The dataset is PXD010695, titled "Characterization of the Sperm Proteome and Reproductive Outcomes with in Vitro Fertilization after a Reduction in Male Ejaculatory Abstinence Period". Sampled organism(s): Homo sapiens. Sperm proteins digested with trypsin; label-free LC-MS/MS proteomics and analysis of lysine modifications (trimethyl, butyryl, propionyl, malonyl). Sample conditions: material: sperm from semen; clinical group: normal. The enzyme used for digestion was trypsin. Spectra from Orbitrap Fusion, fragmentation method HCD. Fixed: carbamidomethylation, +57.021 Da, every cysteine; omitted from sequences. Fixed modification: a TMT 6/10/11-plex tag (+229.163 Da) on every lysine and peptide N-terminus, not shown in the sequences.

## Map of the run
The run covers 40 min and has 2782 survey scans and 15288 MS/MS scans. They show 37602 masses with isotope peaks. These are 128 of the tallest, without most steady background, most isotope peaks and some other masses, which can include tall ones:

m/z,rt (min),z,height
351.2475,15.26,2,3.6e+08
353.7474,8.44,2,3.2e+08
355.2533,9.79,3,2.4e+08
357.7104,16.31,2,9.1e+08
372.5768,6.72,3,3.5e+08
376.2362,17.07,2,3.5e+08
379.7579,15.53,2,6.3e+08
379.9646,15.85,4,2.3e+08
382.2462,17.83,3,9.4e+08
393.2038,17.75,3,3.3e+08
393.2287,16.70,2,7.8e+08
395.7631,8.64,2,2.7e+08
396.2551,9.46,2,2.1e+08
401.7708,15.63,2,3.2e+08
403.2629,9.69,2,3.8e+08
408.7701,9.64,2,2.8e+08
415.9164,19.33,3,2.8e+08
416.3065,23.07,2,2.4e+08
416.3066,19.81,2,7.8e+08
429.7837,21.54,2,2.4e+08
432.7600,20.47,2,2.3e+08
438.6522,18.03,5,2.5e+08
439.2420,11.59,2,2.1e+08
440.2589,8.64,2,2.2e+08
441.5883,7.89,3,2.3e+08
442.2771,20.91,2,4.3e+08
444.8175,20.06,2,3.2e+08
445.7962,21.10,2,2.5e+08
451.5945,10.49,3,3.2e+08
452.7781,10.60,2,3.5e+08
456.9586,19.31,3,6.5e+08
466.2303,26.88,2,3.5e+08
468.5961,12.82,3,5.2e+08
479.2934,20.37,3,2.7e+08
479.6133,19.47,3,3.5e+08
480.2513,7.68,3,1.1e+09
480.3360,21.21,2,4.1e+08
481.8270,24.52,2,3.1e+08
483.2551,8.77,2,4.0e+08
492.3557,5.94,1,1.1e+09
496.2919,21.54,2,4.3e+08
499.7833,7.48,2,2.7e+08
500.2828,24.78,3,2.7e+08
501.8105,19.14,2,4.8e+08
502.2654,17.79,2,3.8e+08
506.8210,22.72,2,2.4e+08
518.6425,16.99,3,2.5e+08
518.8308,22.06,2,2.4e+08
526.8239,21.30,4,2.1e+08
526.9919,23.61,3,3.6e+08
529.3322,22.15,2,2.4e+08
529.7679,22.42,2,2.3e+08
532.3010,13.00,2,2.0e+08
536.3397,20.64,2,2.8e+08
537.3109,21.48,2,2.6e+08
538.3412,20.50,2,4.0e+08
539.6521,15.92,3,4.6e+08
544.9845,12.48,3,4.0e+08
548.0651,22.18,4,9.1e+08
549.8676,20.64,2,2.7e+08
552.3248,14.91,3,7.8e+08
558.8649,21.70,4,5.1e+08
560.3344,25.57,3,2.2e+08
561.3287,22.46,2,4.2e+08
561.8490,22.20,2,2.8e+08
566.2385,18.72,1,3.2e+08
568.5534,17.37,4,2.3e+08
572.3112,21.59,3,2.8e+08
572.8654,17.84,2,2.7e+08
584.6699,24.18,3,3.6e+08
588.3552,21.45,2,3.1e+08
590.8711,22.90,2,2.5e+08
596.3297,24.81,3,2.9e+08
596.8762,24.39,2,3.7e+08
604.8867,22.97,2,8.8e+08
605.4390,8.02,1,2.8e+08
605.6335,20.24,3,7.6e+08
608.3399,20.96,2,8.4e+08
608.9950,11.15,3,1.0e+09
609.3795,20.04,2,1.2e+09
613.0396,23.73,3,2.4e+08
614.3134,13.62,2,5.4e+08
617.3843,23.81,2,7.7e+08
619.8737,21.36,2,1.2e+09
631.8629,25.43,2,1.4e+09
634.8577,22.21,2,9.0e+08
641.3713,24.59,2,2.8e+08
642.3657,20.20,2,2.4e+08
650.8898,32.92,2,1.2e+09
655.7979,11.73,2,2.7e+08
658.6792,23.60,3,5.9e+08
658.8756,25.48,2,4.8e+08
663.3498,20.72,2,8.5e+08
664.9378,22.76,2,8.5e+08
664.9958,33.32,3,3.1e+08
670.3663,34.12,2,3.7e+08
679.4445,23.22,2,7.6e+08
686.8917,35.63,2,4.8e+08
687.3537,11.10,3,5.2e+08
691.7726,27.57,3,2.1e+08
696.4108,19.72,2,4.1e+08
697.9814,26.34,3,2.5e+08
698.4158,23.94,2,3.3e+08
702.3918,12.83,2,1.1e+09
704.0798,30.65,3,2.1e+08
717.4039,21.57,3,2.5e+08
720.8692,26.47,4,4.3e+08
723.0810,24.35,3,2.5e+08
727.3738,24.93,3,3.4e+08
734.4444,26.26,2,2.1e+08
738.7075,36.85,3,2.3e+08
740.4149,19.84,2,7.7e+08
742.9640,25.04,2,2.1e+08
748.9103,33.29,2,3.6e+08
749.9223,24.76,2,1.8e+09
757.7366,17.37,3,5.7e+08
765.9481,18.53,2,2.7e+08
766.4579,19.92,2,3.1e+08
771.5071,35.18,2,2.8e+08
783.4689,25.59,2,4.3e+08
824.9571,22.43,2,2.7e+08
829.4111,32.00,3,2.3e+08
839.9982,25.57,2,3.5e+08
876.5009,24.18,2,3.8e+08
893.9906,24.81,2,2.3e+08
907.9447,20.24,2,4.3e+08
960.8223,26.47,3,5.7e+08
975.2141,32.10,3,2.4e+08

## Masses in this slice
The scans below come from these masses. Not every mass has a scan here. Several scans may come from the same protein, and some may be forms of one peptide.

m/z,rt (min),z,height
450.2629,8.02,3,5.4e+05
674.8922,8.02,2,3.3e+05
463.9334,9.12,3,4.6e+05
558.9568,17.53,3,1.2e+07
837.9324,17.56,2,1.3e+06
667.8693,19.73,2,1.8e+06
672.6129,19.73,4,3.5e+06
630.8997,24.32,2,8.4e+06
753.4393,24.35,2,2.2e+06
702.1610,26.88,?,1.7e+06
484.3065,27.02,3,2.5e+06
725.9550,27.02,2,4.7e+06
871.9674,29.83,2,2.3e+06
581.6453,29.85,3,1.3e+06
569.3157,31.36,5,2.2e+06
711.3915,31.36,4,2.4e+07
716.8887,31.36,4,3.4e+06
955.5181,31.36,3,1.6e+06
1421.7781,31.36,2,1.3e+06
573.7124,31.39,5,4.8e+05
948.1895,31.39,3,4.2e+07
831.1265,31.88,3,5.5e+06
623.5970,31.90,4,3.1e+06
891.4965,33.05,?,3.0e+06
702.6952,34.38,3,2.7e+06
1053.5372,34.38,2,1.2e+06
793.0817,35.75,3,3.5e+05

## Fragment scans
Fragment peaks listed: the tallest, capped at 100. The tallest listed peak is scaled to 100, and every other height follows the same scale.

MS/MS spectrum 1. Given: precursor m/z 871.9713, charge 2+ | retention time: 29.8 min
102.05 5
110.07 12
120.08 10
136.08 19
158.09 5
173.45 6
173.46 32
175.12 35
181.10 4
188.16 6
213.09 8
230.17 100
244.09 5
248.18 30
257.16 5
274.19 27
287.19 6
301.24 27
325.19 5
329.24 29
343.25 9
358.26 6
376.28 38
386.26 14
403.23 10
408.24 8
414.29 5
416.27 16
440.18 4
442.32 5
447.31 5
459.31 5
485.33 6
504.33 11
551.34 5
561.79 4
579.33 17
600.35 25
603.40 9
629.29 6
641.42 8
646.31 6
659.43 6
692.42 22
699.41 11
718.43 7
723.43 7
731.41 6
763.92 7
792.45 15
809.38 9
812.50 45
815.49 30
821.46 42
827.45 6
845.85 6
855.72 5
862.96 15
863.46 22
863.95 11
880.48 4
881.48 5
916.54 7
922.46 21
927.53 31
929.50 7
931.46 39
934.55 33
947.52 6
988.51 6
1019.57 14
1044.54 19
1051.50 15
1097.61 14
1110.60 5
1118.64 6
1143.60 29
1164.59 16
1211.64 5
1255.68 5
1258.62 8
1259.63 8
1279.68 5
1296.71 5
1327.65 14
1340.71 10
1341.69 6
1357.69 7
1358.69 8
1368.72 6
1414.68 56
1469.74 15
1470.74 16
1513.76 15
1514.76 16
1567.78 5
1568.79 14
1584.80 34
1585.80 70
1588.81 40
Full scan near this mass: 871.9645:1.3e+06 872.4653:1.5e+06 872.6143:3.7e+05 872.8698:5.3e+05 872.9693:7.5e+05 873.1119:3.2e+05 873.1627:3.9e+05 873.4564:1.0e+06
Ion assignments: 102.05: Imm-E, 136.08: Imm-Y, 158.09: y1-NH3, 175.12: y1, 230.17: whole tag, 257.16: y2-NH3, 274.19: y2, 301.24: a1, 329.24: b1, 403.23: y3, 416.27: b2, 551.34: a3, 579.33: b3, 629.29: y5-NH3, 646.31: y5, 692.42: b4, 809.38: y6, 821.46: b5, 862.96: parent-H2O++, 863.46: parent-H2O++ M+1, 916.54: b6-H2O, 922.46: y7, 934.55: b6, 1051.50: y8, 1097.61: b7, 1164.59: y9, 1211.64: b8, 1327.65: y10, 1414.68: y11, 1469.74: b10, 1470.74: b10 M+1, 1568.79: b11
Rank 1: VSYLEIYNEEVR, 90%

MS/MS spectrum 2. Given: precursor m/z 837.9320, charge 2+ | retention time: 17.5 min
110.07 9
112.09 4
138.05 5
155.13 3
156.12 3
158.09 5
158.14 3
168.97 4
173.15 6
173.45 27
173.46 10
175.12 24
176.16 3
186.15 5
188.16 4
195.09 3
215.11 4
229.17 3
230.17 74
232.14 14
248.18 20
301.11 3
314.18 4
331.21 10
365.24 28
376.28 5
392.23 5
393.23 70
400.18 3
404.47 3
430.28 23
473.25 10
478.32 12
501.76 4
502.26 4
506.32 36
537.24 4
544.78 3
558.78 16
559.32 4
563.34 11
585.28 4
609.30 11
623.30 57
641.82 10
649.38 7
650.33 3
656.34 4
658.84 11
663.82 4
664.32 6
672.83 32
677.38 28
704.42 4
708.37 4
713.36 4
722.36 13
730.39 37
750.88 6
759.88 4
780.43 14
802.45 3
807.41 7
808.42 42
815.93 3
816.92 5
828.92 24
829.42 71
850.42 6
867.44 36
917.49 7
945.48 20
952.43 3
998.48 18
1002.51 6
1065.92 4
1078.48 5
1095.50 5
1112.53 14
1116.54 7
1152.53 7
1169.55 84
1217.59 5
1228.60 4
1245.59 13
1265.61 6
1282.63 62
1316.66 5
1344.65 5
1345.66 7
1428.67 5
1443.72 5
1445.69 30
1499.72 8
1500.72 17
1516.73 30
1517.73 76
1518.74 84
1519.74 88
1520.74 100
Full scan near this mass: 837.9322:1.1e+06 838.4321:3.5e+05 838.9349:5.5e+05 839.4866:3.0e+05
Ion assignments: 110.07: Imm-H, 112.09: Imm-R-NH3, 158.09: y1-NH3, 175.12: y1, 195.09: int(HG), 215.11: y2-NH3, 230.17: whole tag, 232.14: y2, 301.11: int(GNE), 314.18: y3-NH3, 331.21: y3, 365.24: a1, 393.23: b1, 400.18: int(GNEV), 430.28: y4, 473.25: b6++, 478.32: a2, 501.76: b7++, 502.26: b7++ M+1, 506.32: b2, 558.78: b8++, 559.32: y5, 563.34: b3, 585.28: y11++, 623.30: b9++, 641.82: y12++, 649.38: a4, 656.34: y6-NH3, 663.82: b10-H2O++, 664.32: b10-NH3++, 672.83: b10++, 677.38: b4, 713.36: y7-NH3, 722.36: b11++, 730.39: y7, 750.88: b12++, 780.43: a5, 808.42: b5, 828.92: parent-H2O++, 829.42: parent-NH3++, 850.42: y8-NH3, 867.44: y8, 917.49: a6, 945.48: b6, 998.48: y9, 1002.51: b7, 1095.50: y10-NH3, 1112.53: y10, 1116.54: b8, 1152.53: y11-NH3, 1169.55: y11, 1217.59: a9, 1245.59: b9, 1265.61: y12-NH3, 1282.63: y12, 1316.66: a10, 1344.65: b10, 1345.66: b10 M+1, 1443.72: b11
Rank 1: YIGNMHGNEVVGR, 99%

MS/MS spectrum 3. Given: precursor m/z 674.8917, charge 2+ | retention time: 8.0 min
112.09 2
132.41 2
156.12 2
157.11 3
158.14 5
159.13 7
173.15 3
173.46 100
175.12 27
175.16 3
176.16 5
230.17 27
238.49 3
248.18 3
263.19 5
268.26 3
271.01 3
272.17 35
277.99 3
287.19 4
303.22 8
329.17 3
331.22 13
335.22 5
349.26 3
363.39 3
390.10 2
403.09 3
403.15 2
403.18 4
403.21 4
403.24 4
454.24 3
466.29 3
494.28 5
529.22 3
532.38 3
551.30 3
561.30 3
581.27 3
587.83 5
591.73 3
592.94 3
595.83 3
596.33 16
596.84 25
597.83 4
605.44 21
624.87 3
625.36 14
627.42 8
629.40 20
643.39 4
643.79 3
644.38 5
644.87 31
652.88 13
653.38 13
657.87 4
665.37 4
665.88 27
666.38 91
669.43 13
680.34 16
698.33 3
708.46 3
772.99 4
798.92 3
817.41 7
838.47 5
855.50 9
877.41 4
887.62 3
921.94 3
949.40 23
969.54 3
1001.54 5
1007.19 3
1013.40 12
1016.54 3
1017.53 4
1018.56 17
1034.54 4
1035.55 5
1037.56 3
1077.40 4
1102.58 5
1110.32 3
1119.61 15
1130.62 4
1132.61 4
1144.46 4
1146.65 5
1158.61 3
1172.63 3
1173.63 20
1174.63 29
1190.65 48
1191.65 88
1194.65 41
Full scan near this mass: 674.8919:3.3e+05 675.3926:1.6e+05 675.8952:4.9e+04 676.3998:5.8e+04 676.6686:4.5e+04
Ion assignments: 112.09: Imm-R-NH3, 157.11: y1-H2O, 175.12: y1, 230.17: whole tag, 303.22: a1, 331.22: b1, 466.29: a2, 494.28: b2, 532.38: y2, 551.30: b3, 587.83: b6++, 665.88: parent-H2O++, 666.38: parent-NH3++, 669.43: y3, 680.34: b4, 817.41: b5, 838.47: y5-NH3, 855.50: y5, 1001.54: y6-NH3, 1018.56: y6
Rank 1: TYGEHKR, 99%

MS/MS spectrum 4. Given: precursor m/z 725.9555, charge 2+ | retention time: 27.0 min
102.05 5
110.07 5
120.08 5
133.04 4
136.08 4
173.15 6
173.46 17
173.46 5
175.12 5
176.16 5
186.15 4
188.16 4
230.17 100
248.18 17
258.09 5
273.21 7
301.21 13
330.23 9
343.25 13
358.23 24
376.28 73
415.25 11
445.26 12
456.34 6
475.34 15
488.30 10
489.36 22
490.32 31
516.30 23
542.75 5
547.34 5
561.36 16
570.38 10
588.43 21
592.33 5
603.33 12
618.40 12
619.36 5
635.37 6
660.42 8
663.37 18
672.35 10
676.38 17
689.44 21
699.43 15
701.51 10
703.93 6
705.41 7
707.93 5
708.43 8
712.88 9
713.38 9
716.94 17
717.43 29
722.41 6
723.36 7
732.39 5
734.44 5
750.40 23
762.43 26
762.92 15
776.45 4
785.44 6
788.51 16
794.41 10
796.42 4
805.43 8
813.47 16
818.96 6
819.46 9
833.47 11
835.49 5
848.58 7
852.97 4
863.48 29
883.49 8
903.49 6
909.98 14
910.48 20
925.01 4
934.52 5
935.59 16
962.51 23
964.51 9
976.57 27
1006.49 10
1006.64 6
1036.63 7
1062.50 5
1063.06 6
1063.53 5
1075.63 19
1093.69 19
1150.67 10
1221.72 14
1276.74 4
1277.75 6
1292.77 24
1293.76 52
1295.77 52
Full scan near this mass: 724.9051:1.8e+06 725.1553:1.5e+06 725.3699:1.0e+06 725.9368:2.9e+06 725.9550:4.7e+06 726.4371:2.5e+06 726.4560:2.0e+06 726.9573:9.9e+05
Ion assignments: 120.08: Imm-F, 230.17: whole tag, 330.23: a1, 358.23: b1, 376.28: y1, 445.26: b2, 475.34: y2, 488.30: a3, 516.30: b3, 547.34: y8++, 588.43: y3, 603.33: b4, 701.51: y4, 732.39: b5-H2O, 750.40: b5, 835.49: a6, 848.58: y5, 863.48: b6, 976.57: b7, 1006.64: y7, 1075.63: b8, 1093.69: y8
Rank 1: QSASFILVK, 99%
Further peaks fit a co-eluting peptide: ANTFVAELK, 2+, precursor 725.94. Ions: 415.25: b2, 489.36: y2, 618.40: y3, 663.37: b4, 689.44: y4, 762.43: b5, 788.51: y5, 833.47: b6, 962.51: b7, 1036.63: y7, 1150.67: y8

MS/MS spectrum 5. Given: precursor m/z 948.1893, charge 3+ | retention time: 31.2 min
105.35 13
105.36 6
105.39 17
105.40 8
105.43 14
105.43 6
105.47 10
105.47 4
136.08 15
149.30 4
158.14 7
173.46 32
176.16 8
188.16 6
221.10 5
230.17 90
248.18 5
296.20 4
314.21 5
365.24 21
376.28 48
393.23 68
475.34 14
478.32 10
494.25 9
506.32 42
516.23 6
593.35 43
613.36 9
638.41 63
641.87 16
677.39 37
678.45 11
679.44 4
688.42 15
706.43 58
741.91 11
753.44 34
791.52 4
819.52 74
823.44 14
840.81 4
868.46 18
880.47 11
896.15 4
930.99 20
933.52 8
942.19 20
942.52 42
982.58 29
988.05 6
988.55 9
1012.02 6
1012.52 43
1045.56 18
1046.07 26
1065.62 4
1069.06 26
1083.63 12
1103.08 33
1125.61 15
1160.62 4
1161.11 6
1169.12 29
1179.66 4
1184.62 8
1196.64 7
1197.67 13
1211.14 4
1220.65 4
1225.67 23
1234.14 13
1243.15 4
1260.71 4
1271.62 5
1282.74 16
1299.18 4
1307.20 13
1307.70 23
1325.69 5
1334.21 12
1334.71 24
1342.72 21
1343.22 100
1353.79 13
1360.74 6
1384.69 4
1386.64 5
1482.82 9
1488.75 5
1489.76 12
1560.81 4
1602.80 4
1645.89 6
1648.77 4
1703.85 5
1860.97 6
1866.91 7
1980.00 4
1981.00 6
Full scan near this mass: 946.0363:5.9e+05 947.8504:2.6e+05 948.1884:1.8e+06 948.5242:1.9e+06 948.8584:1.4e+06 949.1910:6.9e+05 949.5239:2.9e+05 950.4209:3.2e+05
Ion assignments: 136.08: Imm-Y, 230.17: whole tag, 296.20: int(ISL-H2O), 314.21: int(ISL), 365.24: a1, 376.28: y1, 393.23: b1, 475.34: y2, 478.32: a2, 506.32: b2, 593.35: b3, 613.36: y6++, 638.41: y3, 641.87: y7++, 677.39: y8++, 688.42: b4-H2O, 706.43: b4, 741.91: y9++, 753.44: y4, 791.52: a5, 819.52: b5, 823.44: y10++, 868.46: y5, 880.47: y11++, 930.99: y12++, 942.19: parent-H2O+++, 942.52: parent-NH3+++, 982.58: b6, 988.05: b13++, 988.55: b13++ M+1, 1012.52: y13++, 1045.56: b14++, 1046.07: b14++ M+1, 1065.62: b7-H2O, 1069.06: y14++, 1083.63: b7, 1103.08: b15++, 1125.61: y15++, 1169.12: y16++, 1179.66: b8-H2O, 1184.62: b16++, 1197.67: b8, 1225.67: y17++, 1234.14: b17++, 1282.74: y7, 1342.72: b9-H2O, 1353.79: y8, 1360.74: b9, 1482.82: y9, 1560.81: b11, 1645.89: y10, 1860.97: y12
Rank 1: YISLIYTNYEAGKDDYVK, 99%

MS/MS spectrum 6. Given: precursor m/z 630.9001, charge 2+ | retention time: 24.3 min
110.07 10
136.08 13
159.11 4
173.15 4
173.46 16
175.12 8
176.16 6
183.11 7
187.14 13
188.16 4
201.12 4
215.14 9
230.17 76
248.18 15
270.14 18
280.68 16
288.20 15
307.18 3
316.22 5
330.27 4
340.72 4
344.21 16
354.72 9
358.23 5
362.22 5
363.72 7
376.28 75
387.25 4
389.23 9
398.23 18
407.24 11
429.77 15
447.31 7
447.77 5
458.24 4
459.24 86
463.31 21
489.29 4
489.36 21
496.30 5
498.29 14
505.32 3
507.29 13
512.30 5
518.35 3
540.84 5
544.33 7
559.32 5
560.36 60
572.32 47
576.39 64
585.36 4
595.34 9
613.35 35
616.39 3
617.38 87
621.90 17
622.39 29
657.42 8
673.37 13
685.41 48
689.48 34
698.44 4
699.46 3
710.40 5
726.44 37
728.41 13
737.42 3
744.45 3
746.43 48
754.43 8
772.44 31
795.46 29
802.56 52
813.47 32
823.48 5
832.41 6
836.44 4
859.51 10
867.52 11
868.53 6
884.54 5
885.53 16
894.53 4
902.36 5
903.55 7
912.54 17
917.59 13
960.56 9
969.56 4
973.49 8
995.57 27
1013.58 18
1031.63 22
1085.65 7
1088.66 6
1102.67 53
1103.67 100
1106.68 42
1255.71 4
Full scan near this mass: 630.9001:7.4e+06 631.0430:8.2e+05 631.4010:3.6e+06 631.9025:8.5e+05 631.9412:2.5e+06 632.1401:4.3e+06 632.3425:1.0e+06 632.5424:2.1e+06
Ion assignments: 230.17: whole tag, 316.22: a1, 344.21: b1, 376.28: y1, 459.24: b2, 489.36: y2, 544.33: a3, 572.32: b3, 576.39: y3, 621.90: parent-H2O++, 622.39: parent-NH3++, 657.42: a4, 685.41: b4, 689.48: y4, 744.45: a5, 754.43: b5-H2O, 772.44: b5, 802.56: y5, 867.52: b6-H2O, 885.53: b6, 917.59: y6
Rank 1: NDLISIK, 99%

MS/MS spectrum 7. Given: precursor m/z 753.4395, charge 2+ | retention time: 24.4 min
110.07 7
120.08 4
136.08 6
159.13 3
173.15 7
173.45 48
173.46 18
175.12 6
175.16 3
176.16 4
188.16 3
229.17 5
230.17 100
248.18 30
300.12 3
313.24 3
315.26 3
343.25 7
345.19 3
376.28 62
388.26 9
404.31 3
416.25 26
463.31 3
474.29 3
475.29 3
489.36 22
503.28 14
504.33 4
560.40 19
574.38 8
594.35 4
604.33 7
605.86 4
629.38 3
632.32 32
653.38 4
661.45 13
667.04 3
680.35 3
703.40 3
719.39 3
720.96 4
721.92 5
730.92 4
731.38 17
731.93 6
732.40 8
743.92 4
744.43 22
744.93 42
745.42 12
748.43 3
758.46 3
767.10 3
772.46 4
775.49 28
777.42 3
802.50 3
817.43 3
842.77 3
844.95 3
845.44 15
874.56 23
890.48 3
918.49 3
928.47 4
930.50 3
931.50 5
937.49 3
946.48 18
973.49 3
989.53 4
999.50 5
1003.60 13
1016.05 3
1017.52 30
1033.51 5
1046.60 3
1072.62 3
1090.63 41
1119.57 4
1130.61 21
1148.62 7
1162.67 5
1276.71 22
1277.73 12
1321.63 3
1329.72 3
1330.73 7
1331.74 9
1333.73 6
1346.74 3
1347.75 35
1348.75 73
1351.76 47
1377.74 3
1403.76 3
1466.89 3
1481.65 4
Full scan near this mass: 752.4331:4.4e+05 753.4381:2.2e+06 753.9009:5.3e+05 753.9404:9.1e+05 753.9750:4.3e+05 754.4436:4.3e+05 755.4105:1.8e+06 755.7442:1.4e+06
Ion assignments: 230.17: whole tag, 376.28: y1, 388.26: a1, 416.25: b1, 475.29: a2, 489.36: y2, 503.28: b2, 560.40: y3, 604.33: a3, 632.32: b3, 661.45: y4, 744.43: parent-H2O++, 744.93: parent-NH3++, 758.46: y5-NH3, 775.49: y5, 845.44: b5, 874.56: y6, 918.49: a6, 928.47: b6-H2O, 946.48: b6, 999.50: b7-H2O, 1003.60: y7, 1017.52: b7, 1072.62: y8-H2O, 1090.63: y8, 1130.61: b8
Rank 1: WSEVNTAIK, 99%

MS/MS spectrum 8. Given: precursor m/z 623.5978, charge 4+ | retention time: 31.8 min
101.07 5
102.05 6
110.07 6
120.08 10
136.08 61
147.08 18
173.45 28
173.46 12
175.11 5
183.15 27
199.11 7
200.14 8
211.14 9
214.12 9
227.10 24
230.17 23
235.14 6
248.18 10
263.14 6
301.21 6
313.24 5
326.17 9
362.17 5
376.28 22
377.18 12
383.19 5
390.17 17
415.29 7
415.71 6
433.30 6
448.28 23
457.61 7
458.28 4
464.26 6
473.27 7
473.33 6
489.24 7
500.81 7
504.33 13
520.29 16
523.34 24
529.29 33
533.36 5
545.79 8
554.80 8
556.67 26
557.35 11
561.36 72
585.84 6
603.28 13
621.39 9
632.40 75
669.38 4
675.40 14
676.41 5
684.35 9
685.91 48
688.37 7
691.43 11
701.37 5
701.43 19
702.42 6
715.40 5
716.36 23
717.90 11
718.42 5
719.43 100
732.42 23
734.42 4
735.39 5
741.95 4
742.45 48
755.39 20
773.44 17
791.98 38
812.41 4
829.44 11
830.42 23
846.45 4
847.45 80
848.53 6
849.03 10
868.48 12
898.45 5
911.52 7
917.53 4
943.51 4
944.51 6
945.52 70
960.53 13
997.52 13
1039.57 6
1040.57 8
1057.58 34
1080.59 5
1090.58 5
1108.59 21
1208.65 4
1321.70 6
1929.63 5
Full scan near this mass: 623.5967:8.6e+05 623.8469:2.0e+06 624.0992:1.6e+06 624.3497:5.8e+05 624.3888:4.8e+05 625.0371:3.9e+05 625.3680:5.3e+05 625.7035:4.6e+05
Ion assignments: 101.07: Imm-Q, 102.05: Imm-E, 120.08: Imm-F, 136.08: Imm-Y, 147.08: y1, 183.15: int(LP-CO), 199.11: int(PE-CO), 211.14: int(LP), 214.12: int(VN), 227.10: int(PE), 230.17: whole tag, 235.14: int(YV-CO), 263.14: int(YV), 301.21: b1, 326.17: int(PIN[Deamidated]), 377.18: int(YVN), 383.19: int(PIN[Deamidated]G), 390.17: int(PEY), 415.29: int(GK), 415.71: y6-NH3++, 448.28: b2, 489.24: int(PEYV), 504.33: y2, 529.29: y8++, 533.36: a3, 561.36: b3, 585.84: y9++, 603.28: int(PEYVN), 632.40: b4, 675.40: y4, 691.43: a5, 715.40: y5-NH3, 716.36: int(PEYVNL), 719.43: b5, 732.42: y5, 829.44: y13-H2O++, 830.42: y6-NH3, 847.45: y6, 917.53: a7, 943.51: y7-NH3, 945.52: b7, 960.53: y7, 1040.57: y8-NH3, 1057.58: y8, 1080.59: a8, 1090.58: b8-H2O, 1108.59: b8, 1321.70: b10
Rank 1: AFLASPEYVNLPIN[Deamidated]GNGKQ, 98%

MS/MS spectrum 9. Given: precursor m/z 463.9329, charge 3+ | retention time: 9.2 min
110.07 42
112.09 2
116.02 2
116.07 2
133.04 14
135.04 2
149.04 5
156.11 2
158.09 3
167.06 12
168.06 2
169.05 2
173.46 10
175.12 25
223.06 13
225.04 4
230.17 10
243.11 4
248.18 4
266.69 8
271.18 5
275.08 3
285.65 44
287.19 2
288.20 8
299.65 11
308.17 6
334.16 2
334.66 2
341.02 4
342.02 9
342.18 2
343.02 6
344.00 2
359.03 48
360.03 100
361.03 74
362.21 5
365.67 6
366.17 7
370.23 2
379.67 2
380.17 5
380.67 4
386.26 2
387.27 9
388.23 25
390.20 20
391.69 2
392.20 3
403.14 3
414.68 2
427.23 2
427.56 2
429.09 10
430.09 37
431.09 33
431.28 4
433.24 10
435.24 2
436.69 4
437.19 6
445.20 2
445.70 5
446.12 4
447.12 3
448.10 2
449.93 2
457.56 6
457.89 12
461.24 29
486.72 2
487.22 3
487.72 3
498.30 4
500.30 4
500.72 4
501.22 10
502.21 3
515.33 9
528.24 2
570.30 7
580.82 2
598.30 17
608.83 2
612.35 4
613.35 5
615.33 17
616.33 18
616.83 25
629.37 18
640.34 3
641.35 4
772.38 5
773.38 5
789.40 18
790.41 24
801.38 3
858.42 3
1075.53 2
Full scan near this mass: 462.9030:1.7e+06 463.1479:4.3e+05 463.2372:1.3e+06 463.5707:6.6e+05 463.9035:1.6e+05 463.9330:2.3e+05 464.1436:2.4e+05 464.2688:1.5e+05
Ion assignments: 112.09: Imm-R-NH3, 158.09: y1-NH3, 175.12: y1, 230.17: whole tag, 266.69: y2++, 287.19: b1, 386.26: b2, 388.23: y5++, 500.30: b3, 615.33: b4, 858.42: b7
Rank 1: GVNN[Deamidated]GGEKR, 55%

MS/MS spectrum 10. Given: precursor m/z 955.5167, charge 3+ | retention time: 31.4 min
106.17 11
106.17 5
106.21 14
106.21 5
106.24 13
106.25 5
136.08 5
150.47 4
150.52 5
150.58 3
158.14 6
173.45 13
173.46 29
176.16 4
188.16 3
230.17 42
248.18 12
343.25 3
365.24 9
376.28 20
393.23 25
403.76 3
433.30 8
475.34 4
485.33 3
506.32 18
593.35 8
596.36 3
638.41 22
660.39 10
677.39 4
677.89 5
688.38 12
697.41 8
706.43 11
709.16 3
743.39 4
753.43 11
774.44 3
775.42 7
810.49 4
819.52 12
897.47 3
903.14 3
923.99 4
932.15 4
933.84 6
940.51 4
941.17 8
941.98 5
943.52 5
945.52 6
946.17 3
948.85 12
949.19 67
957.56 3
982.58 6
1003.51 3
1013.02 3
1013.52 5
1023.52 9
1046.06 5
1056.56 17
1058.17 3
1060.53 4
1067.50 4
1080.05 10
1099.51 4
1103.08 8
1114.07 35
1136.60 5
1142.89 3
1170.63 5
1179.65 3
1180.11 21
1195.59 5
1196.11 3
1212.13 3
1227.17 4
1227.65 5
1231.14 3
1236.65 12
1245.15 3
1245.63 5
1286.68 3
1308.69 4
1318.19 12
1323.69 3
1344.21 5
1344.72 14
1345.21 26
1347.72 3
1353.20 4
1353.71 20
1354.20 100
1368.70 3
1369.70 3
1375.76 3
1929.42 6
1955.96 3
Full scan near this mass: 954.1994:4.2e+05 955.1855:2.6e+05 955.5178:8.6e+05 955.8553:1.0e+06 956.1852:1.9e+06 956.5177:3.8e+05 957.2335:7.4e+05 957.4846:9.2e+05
Relative to scan 5, the neutral mass is about 21.98 Da heavier. Recurring here: that scan's b4, b5, b6, y1, y2, y3, y4 and y8++. Moved by the same mass, divided by the ion's charge: scan 5's b14++ to 1056.56, b15++ to 1114.07, b16++ to 1195.59, y12++ to 941.98, y13++ to 1023.52.
Ion assignments: 136.08: Imm-Y, 230.17: whole tag, 365.24: a1, 376.28: y1, 393.23: b1, 475.34: y2, 506.32: b2, 593.35: b3, 638.41: y3, 677.39: y8++, 677.89: y8++ M+1, 706.43: b4, 753.43: y4, 819.52: b5, 941.98: y12++, 982.58: b6, 1023.52: y13++, 1056.56: b14++, 1080.05: y14++, 1114.07: b15++, 1136.60: y15++, 1180.11: y16++, 1195.59: b16++, 1227.65: y17-H2O++, 1236.65: y17++
Rank 1: YISLIYTNYEAGKDDYVK with a sodium ion in place of a proton (+21.982 Da) (unlocalised), 90%

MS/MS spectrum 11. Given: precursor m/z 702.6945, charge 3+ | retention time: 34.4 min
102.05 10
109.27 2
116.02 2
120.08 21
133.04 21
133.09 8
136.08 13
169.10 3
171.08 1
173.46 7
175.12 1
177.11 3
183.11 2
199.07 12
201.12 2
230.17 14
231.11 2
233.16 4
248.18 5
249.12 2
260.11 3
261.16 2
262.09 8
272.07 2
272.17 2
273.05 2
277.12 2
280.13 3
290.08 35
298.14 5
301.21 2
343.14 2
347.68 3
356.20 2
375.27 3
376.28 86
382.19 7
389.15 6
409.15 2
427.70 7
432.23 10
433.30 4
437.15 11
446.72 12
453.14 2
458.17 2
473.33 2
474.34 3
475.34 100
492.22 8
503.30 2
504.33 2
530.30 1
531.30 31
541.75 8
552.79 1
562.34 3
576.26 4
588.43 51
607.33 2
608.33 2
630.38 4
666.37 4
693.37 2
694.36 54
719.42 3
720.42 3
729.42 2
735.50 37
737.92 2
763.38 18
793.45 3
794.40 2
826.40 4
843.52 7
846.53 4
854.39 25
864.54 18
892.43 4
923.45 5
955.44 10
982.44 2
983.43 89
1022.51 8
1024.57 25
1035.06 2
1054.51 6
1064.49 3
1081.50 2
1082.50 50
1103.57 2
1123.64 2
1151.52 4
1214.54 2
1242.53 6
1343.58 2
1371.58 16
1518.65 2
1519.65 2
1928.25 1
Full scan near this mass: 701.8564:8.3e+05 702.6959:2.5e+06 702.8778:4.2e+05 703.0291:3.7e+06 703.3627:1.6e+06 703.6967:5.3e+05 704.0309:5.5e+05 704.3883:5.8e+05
Ion assignments: 102.05: Imm-E, 120.08: Imm-F, 133.04: Imm-C(cam), 136.08: Imm-Y, 230.17: whole tag, 233.16: int(FL-CO), 249.12: int(EF-CO), 260.11: int(VC), 261.16: int(FL), 262.09: int(CE-CO), 272.07: int(CE-H2O), 277.12: int(EF), 290.08: int(CE), 376.28: y1, 389.15: int(CEV), 432.23: b2, 437.15: int(CEF), 453.14: int(YCE), 475.34: y2, 503.30: a3, 531.30: b3, 588.43: y3, 666.37: a4, 694.36: b4, 735.50: y4, 826.40: a5, 846.53: y5-H2O, 854.39: b5, 864.54: y5, 955.44: a6, 983.43: b6, 1024.57: y6, 1054.51: a7, 1064.49: b7-H2O, 1082.50: b7, 1123.64: y7, 1214.54: a8, 1242.53: b8, 1343.58: a9, 1371.58: b9, 1518.65: b10, 1519.65: b10 M+1
Rank 1: SDVYCEVCEFLVK, 99%

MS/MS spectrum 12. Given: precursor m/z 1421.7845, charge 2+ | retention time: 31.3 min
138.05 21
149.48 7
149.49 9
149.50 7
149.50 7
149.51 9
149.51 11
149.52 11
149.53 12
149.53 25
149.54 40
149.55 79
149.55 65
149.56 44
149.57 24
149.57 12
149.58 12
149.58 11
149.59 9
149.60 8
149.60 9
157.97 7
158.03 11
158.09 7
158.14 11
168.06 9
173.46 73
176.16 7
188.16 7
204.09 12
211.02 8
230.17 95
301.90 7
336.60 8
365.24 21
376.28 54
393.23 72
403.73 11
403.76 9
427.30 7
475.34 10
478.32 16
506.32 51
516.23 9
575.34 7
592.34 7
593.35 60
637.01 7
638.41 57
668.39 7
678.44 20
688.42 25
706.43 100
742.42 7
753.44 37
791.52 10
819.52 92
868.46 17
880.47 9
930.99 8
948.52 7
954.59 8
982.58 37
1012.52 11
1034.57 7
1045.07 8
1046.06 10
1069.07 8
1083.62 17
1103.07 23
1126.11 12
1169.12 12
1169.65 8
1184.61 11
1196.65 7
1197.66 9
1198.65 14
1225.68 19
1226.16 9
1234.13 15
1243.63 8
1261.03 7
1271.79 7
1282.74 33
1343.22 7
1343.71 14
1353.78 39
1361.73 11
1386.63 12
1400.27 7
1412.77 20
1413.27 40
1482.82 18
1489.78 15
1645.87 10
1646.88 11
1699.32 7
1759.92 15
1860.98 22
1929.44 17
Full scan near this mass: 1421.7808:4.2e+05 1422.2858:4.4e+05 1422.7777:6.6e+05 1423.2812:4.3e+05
The same neutral mass as scan 5, at another charge and at about the same time. Shared peaks include scan 5's y9, y10, y11++, y12, y12++, y13++, y14++ and y16++.
Ion assignments: 230.17: whole tag, 365.24: a1, 376.28: y1, 393.23: b1, 475.34: y2, 478.32: a2, 506.32: b2, 575.34: b3-H2O, 593.35: b3, 638.41: y3, 678.44: a4, 688.42: b4-H2O, 706.43: b4, 753.44: y4, 791.52: a5, 819.52: b5, 868.46: y5, 880.47: y11++, 930.99: y12++, 954.59: a6, 982.58: b6, 1012.52: y13++, 1069.07: y14++, 1083.62: b7, 1103.07: b15++, 1169.12: y16++, 1184.61: b16++, 1197.66: b8, 1234.13: b17++, 1282.74: y7, 1343.71: b9-NH3, 1353.78: y8, 1412.77: parent-H2O++, 1413.27: parent-NH3++, 1482.82: y9, 1489.78: b10, 1645.87: y10, 1646.88: y10 M+1, 1759.92: y11, 1860.98: y12
Rank 1: YISLIYTNYEAGKDDYVK, 99%

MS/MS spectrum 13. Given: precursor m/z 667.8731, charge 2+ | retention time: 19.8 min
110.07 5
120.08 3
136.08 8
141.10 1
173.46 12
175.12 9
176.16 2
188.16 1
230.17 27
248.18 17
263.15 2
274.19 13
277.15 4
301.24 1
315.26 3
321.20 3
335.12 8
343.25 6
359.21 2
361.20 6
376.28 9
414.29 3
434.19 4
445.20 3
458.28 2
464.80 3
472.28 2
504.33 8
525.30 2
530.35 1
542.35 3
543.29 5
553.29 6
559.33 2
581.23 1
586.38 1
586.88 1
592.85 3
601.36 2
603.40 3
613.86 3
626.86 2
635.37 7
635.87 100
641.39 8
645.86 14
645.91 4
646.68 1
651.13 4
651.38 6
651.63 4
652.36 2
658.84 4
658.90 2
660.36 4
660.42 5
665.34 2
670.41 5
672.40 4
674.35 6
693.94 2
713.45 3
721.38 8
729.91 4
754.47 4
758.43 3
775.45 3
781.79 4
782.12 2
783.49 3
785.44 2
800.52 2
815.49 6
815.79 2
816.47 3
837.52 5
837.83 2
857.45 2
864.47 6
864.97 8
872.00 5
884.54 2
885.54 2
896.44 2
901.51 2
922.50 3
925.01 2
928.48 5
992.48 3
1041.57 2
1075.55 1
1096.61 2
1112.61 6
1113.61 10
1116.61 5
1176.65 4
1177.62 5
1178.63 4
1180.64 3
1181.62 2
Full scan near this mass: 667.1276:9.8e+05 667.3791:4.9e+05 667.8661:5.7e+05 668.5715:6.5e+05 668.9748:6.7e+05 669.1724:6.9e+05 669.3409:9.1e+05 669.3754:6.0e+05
Ion assignments: 175.12: y1, 230.17: whole tag, 315.26: a1, 343.25: b1, 414.29: b2, 542.35: b3, 635.87: parent-CH4SO++, 670.41: b4, 783.49: b5, 857.45: y7-CH4SO, 884.54: b6, 885.54: b6 M+1, 928.48: y8-CH4SO, 992.48: y8
Rank 1: LAQQLTM[Oxidation]ER, 90%

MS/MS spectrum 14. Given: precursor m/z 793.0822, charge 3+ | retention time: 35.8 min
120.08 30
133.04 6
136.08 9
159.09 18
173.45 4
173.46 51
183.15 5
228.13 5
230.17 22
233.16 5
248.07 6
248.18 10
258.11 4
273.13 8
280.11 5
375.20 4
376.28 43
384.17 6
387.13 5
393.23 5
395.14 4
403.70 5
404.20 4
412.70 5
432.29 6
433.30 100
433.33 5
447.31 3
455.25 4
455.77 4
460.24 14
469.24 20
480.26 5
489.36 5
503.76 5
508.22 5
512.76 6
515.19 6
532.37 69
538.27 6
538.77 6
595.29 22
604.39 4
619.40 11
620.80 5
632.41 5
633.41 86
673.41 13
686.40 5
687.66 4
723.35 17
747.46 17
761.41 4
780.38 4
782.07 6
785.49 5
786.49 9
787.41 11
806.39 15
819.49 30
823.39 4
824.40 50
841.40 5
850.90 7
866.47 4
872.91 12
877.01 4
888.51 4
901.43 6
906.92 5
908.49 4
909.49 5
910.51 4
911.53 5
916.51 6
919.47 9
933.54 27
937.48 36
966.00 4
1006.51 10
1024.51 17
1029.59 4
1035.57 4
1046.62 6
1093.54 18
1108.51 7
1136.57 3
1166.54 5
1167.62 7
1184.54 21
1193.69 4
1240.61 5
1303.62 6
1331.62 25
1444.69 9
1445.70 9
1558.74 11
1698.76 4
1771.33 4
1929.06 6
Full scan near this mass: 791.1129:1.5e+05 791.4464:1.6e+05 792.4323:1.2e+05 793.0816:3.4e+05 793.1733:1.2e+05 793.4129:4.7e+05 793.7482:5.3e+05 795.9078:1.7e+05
Ion assignments: 120.08: Imm-F, 133.04: Imm-C(cam), 136.08: Imm-Y, 159.09: Imm-W, 228.13: int(LN), 230.17: whole tag, 248.07: int(SC), 375.20: int(FLN), 376.28: y1, 393.23: b1, 395.14: int(SCF), 433.30: y2, 480.26: b2, 508.22: int(ISCF), 532.37: y3, 595.29: b3, 633.41: y4, 723.35: b4, 787.41: parent-NH3+++, 806.39: b5-H2O, 819.49: y5, 824.40: b5, 909.49: a6, 916.51: y6-NH3, 919.47: b6-H2O, 933.54: y6, 937.48: b6, 1006.51: b7-H2O, 1024.51: b7, 1029.59: y7-NH3, 1046.62: y7, 1166.54: b8-H2O, 1184.54: b8, 1193.69: y8, 1303.62: a9, 1331.62: b9, 1444.69: b10, 1445.70: b10 M+1, 1558.74: b11
Rank 1: YSDQTISCFLNWTVGK, 99%

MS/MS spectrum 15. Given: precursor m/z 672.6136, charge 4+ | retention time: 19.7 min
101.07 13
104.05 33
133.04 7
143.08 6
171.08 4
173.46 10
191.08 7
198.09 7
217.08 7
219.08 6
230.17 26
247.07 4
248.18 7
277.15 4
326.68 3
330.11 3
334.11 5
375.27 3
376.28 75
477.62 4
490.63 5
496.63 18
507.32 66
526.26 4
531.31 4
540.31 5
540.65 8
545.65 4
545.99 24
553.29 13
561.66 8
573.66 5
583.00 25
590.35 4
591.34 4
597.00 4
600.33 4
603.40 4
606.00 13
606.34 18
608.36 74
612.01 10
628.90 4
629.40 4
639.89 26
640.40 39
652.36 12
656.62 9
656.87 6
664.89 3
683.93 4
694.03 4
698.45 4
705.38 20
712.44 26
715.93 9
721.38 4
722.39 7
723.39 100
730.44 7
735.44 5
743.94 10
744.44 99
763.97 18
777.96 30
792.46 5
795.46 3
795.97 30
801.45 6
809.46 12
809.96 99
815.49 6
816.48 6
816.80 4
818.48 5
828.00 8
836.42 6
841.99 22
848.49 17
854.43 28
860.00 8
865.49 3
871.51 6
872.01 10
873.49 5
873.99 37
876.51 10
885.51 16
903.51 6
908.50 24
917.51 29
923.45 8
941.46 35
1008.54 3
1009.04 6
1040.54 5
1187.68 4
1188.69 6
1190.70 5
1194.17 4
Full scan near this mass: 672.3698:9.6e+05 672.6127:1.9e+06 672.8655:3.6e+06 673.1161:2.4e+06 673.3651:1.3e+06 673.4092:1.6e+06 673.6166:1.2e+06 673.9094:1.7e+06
Ion assignments: 101.07: Imm-Q, 104.05: Imm-M, 191.08: int(SM-CO), 217.08: int(DT), 219.08: int(SM), 230.17: whole tag, 247.07: int(MD), 334.11: int(SMD), 376.28: y1, 477.62: b9+++, 496.63: b10+++, 507.32: y2, 526.26: y7-H2O++, 540.31: b11+++, 540.65: b11+++ M+1, 583.00: b12+++, 590.35: y3-H2O, 591.34: y3-NH3, 608.36: y3, 612.01: b13+++, 628.90: b7++, 629.40: b7++ M+1, 656.62: parent-CH4SO++++, 656.87: parent-CH4SO++++ M+1, 694.03: b15+++, 705.38: y4-H2O, 715.93: b9++, 723.39: y4, 735.44: b10-H2O++, 744.44: b10++, 801.45: b11-NH3++, 809.96: b11++, 836.42: y5-H2O, 854.43: y5, 865.49: b12-NH3++, 873.99: b12++, 908.50: b13-H2O++, 917.51: b13++, 923.45: y6-H2O, 941.46: y6, 1040.54: b15++
Rank 1: KGRPM[Oxidation]VISSGMQSMDTMK, 99%

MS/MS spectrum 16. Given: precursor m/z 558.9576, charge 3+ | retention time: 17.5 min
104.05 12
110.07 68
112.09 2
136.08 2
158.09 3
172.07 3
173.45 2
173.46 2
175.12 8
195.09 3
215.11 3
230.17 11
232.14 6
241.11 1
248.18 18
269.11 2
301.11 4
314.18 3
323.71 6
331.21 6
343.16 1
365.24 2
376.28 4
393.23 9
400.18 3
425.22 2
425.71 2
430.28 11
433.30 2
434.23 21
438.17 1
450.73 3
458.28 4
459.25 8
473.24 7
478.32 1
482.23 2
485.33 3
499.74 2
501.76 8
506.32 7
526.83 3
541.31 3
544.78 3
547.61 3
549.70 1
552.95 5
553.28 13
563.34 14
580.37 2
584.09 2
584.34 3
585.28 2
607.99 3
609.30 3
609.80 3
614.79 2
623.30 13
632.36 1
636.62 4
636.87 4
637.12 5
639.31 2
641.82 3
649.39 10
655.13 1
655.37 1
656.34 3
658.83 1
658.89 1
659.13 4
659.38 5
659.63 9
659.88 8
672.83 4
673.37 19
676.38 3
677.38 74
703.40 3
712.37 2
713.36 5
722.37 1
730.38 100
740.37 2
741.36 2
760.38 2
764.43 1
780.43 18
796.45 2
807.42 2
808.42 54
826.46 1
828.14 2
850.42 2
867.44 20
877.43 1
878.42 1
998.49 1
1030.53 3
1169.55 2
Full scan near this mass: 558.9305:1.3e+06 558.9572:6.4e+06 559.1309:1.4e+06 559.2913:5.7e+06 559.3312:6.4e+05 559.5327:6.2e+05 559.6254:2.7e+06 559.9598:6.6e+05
The same neutral mass as scan 2, at another charge and at about the same time. Recurring here: that scan's y3, y4, y7, y8, y9, y11, y11++ and y12++.
Ion assignments: 104.05: Imm-M, 110.07: Imm-H, 112.09: Imm-R-NH3, 136.08: Imm-Y, 158.09: y1-NH3, 172.07: int(GN), 175.12: y1, 195.09: int(HG), 215.11: y2-NH3, 230.17: whole tag, 232.14: y2, 241.11: int(MH-CO), 269.11: int(MH), 301.11: int(GNE), 314.18: y3-NH3, 331.21: y3, 343.16: int(NEV), 365.24: a1, 393.23: b1, 400.18: int(GNEV), 425.22: y8-H2O++, 425.71: y8-NH3++, 430.28: y4, 434.23: y8++, 438.17: int(HGNE), 473.24: b6++, 478.32: a2, 499.74: y9++, 501.76: b7++, 506.32: b2, 541.31: y5-H2O, 552.95: parent-H2O+++, 553.28: parent-NH3+++, 563.34: b3, 585.28: y11++, 614.79: b9-NH3++, 623.30: b9++, 641.82: y12++, 649.39: a4, 656.34: y6-NH3, 672.83: b10++, 673.37: y6, 677.38: b4, 712.37: y7-H2O, 713.36: y7-NH3, 722.37: b11++, 730.38: y7, 780.43: a5, 808.42: b5, 850.42: y8-NH3, 867.44: y8, 998.49: y9, 1169.55: y11
Rank 1: YIGNMHGNEVVGR, 99%

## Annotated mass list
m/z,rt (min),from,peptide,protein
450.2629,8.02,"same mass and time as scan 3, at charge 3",TYGEHKR,NANS
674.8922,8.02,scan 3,TYGEHKR,NANS
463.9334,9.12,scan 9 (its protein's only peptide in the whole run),GVNN[Deamidated]GGEKR (uncertain),"PBDC1, if the peptide is right (rests on one peptide)"
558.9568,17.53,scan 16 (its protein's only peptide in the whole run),YIGNMHGNEVVGR,CPD (rests on one peptide)
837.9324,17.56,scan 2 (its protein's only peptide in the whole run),YIGNMHGNEVVGR,CPD (rests on one peptide)
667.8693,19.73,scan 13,LAQQLTM[Oxidation]ER,FAM114A1
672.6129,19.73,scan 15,KGRPM[Oxidation]VISSGMQSMDTMK,NANS
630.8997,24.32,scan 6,NDLISIK,FAM114A1
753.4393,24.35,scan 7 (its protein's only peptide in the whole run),WSEVNTAIK,RPIA (rests on one peptide)
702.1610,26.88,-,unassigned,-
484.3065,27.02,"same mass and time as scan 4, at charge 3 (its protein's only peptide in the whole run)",QSASFILVK,TBC1D21 (rests on one peptide)
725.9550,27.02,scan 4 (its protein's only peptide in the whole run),QSASFILVK,TBC1D21 (rests on one peptide)
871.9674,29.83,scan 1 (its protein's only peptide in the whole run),VSYLEIYNEEVR,KIF3A (rests on one peptide)
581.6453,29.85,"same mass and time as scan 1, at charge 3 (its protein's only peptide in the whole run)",VSYLEIYNEEVR,KIF3A (rests on one peptide)
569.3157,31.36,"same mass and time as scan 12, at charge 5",YISLIYTNYEAGKDDYVK,GSTP1
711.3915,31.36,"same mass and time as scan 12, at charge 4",YISLIYTNYEAGKDDYVK,GSTP1
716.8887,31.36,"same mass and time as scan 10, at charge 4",YISLIYTNYEAGKDDYVK with a sodium ion in place of a proton (+21.982 Da); the site is not settled,GSTP1
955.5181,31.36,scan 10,"YISLIYTNYEAGKDDYVK and a sodium ion in place of a proton (+21.982 Da), position not fixed by the fragments",GSTP1
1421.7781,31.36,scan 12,YISLIYTNYEAGKDDYVK,GSTP1
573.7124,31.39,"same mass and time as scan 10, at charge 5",YISLIYTNYEAGKDDYVK with a sodium ion in place of a proton (+21.982 Da); the site is not settled,GSTP1
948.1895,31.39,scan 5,YISLIYTNYEAGKDDYVK,GSTP1
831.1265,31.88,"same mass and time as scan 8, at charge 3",AFLASPEYVNLPIN[Deamidated]GNGKQ,GSTP1
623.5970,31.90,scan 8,AFLASPEYVNLPIN[Deamidated]GNGKQ,GSTP1
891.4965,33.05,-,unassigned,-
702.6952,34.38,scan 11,SDVYCEVCEFLVK,PSAP
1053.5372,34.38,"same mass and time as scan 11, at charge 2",SDVYCEVCEFLVK,PSAP
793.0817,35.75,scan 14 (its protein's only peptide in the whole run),YSDQTISCFLNWTVGK,HERPUD2 (rests on one peptide)

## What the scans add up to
- Scans 3 and 15: 2 peptides of N-acetylneuraminate-9-phosphate synthase (NANS, Q9NR45). These scans cover residues 80-86 and 149-166 of its 359 residues.
- Scans 5, 8, 10 and 12: 2 peptides of Glutathione S-transferase P (GSTP1, P09211). These scans cover residues 104-121 and 192-210 of its 210 residues.
- Scans 6 and 13: 2 peptides of Protein NOXP20 (FAM114A1, Q8IWE2). These scans cover residues 277-285 and 333-339 of its 563 residues.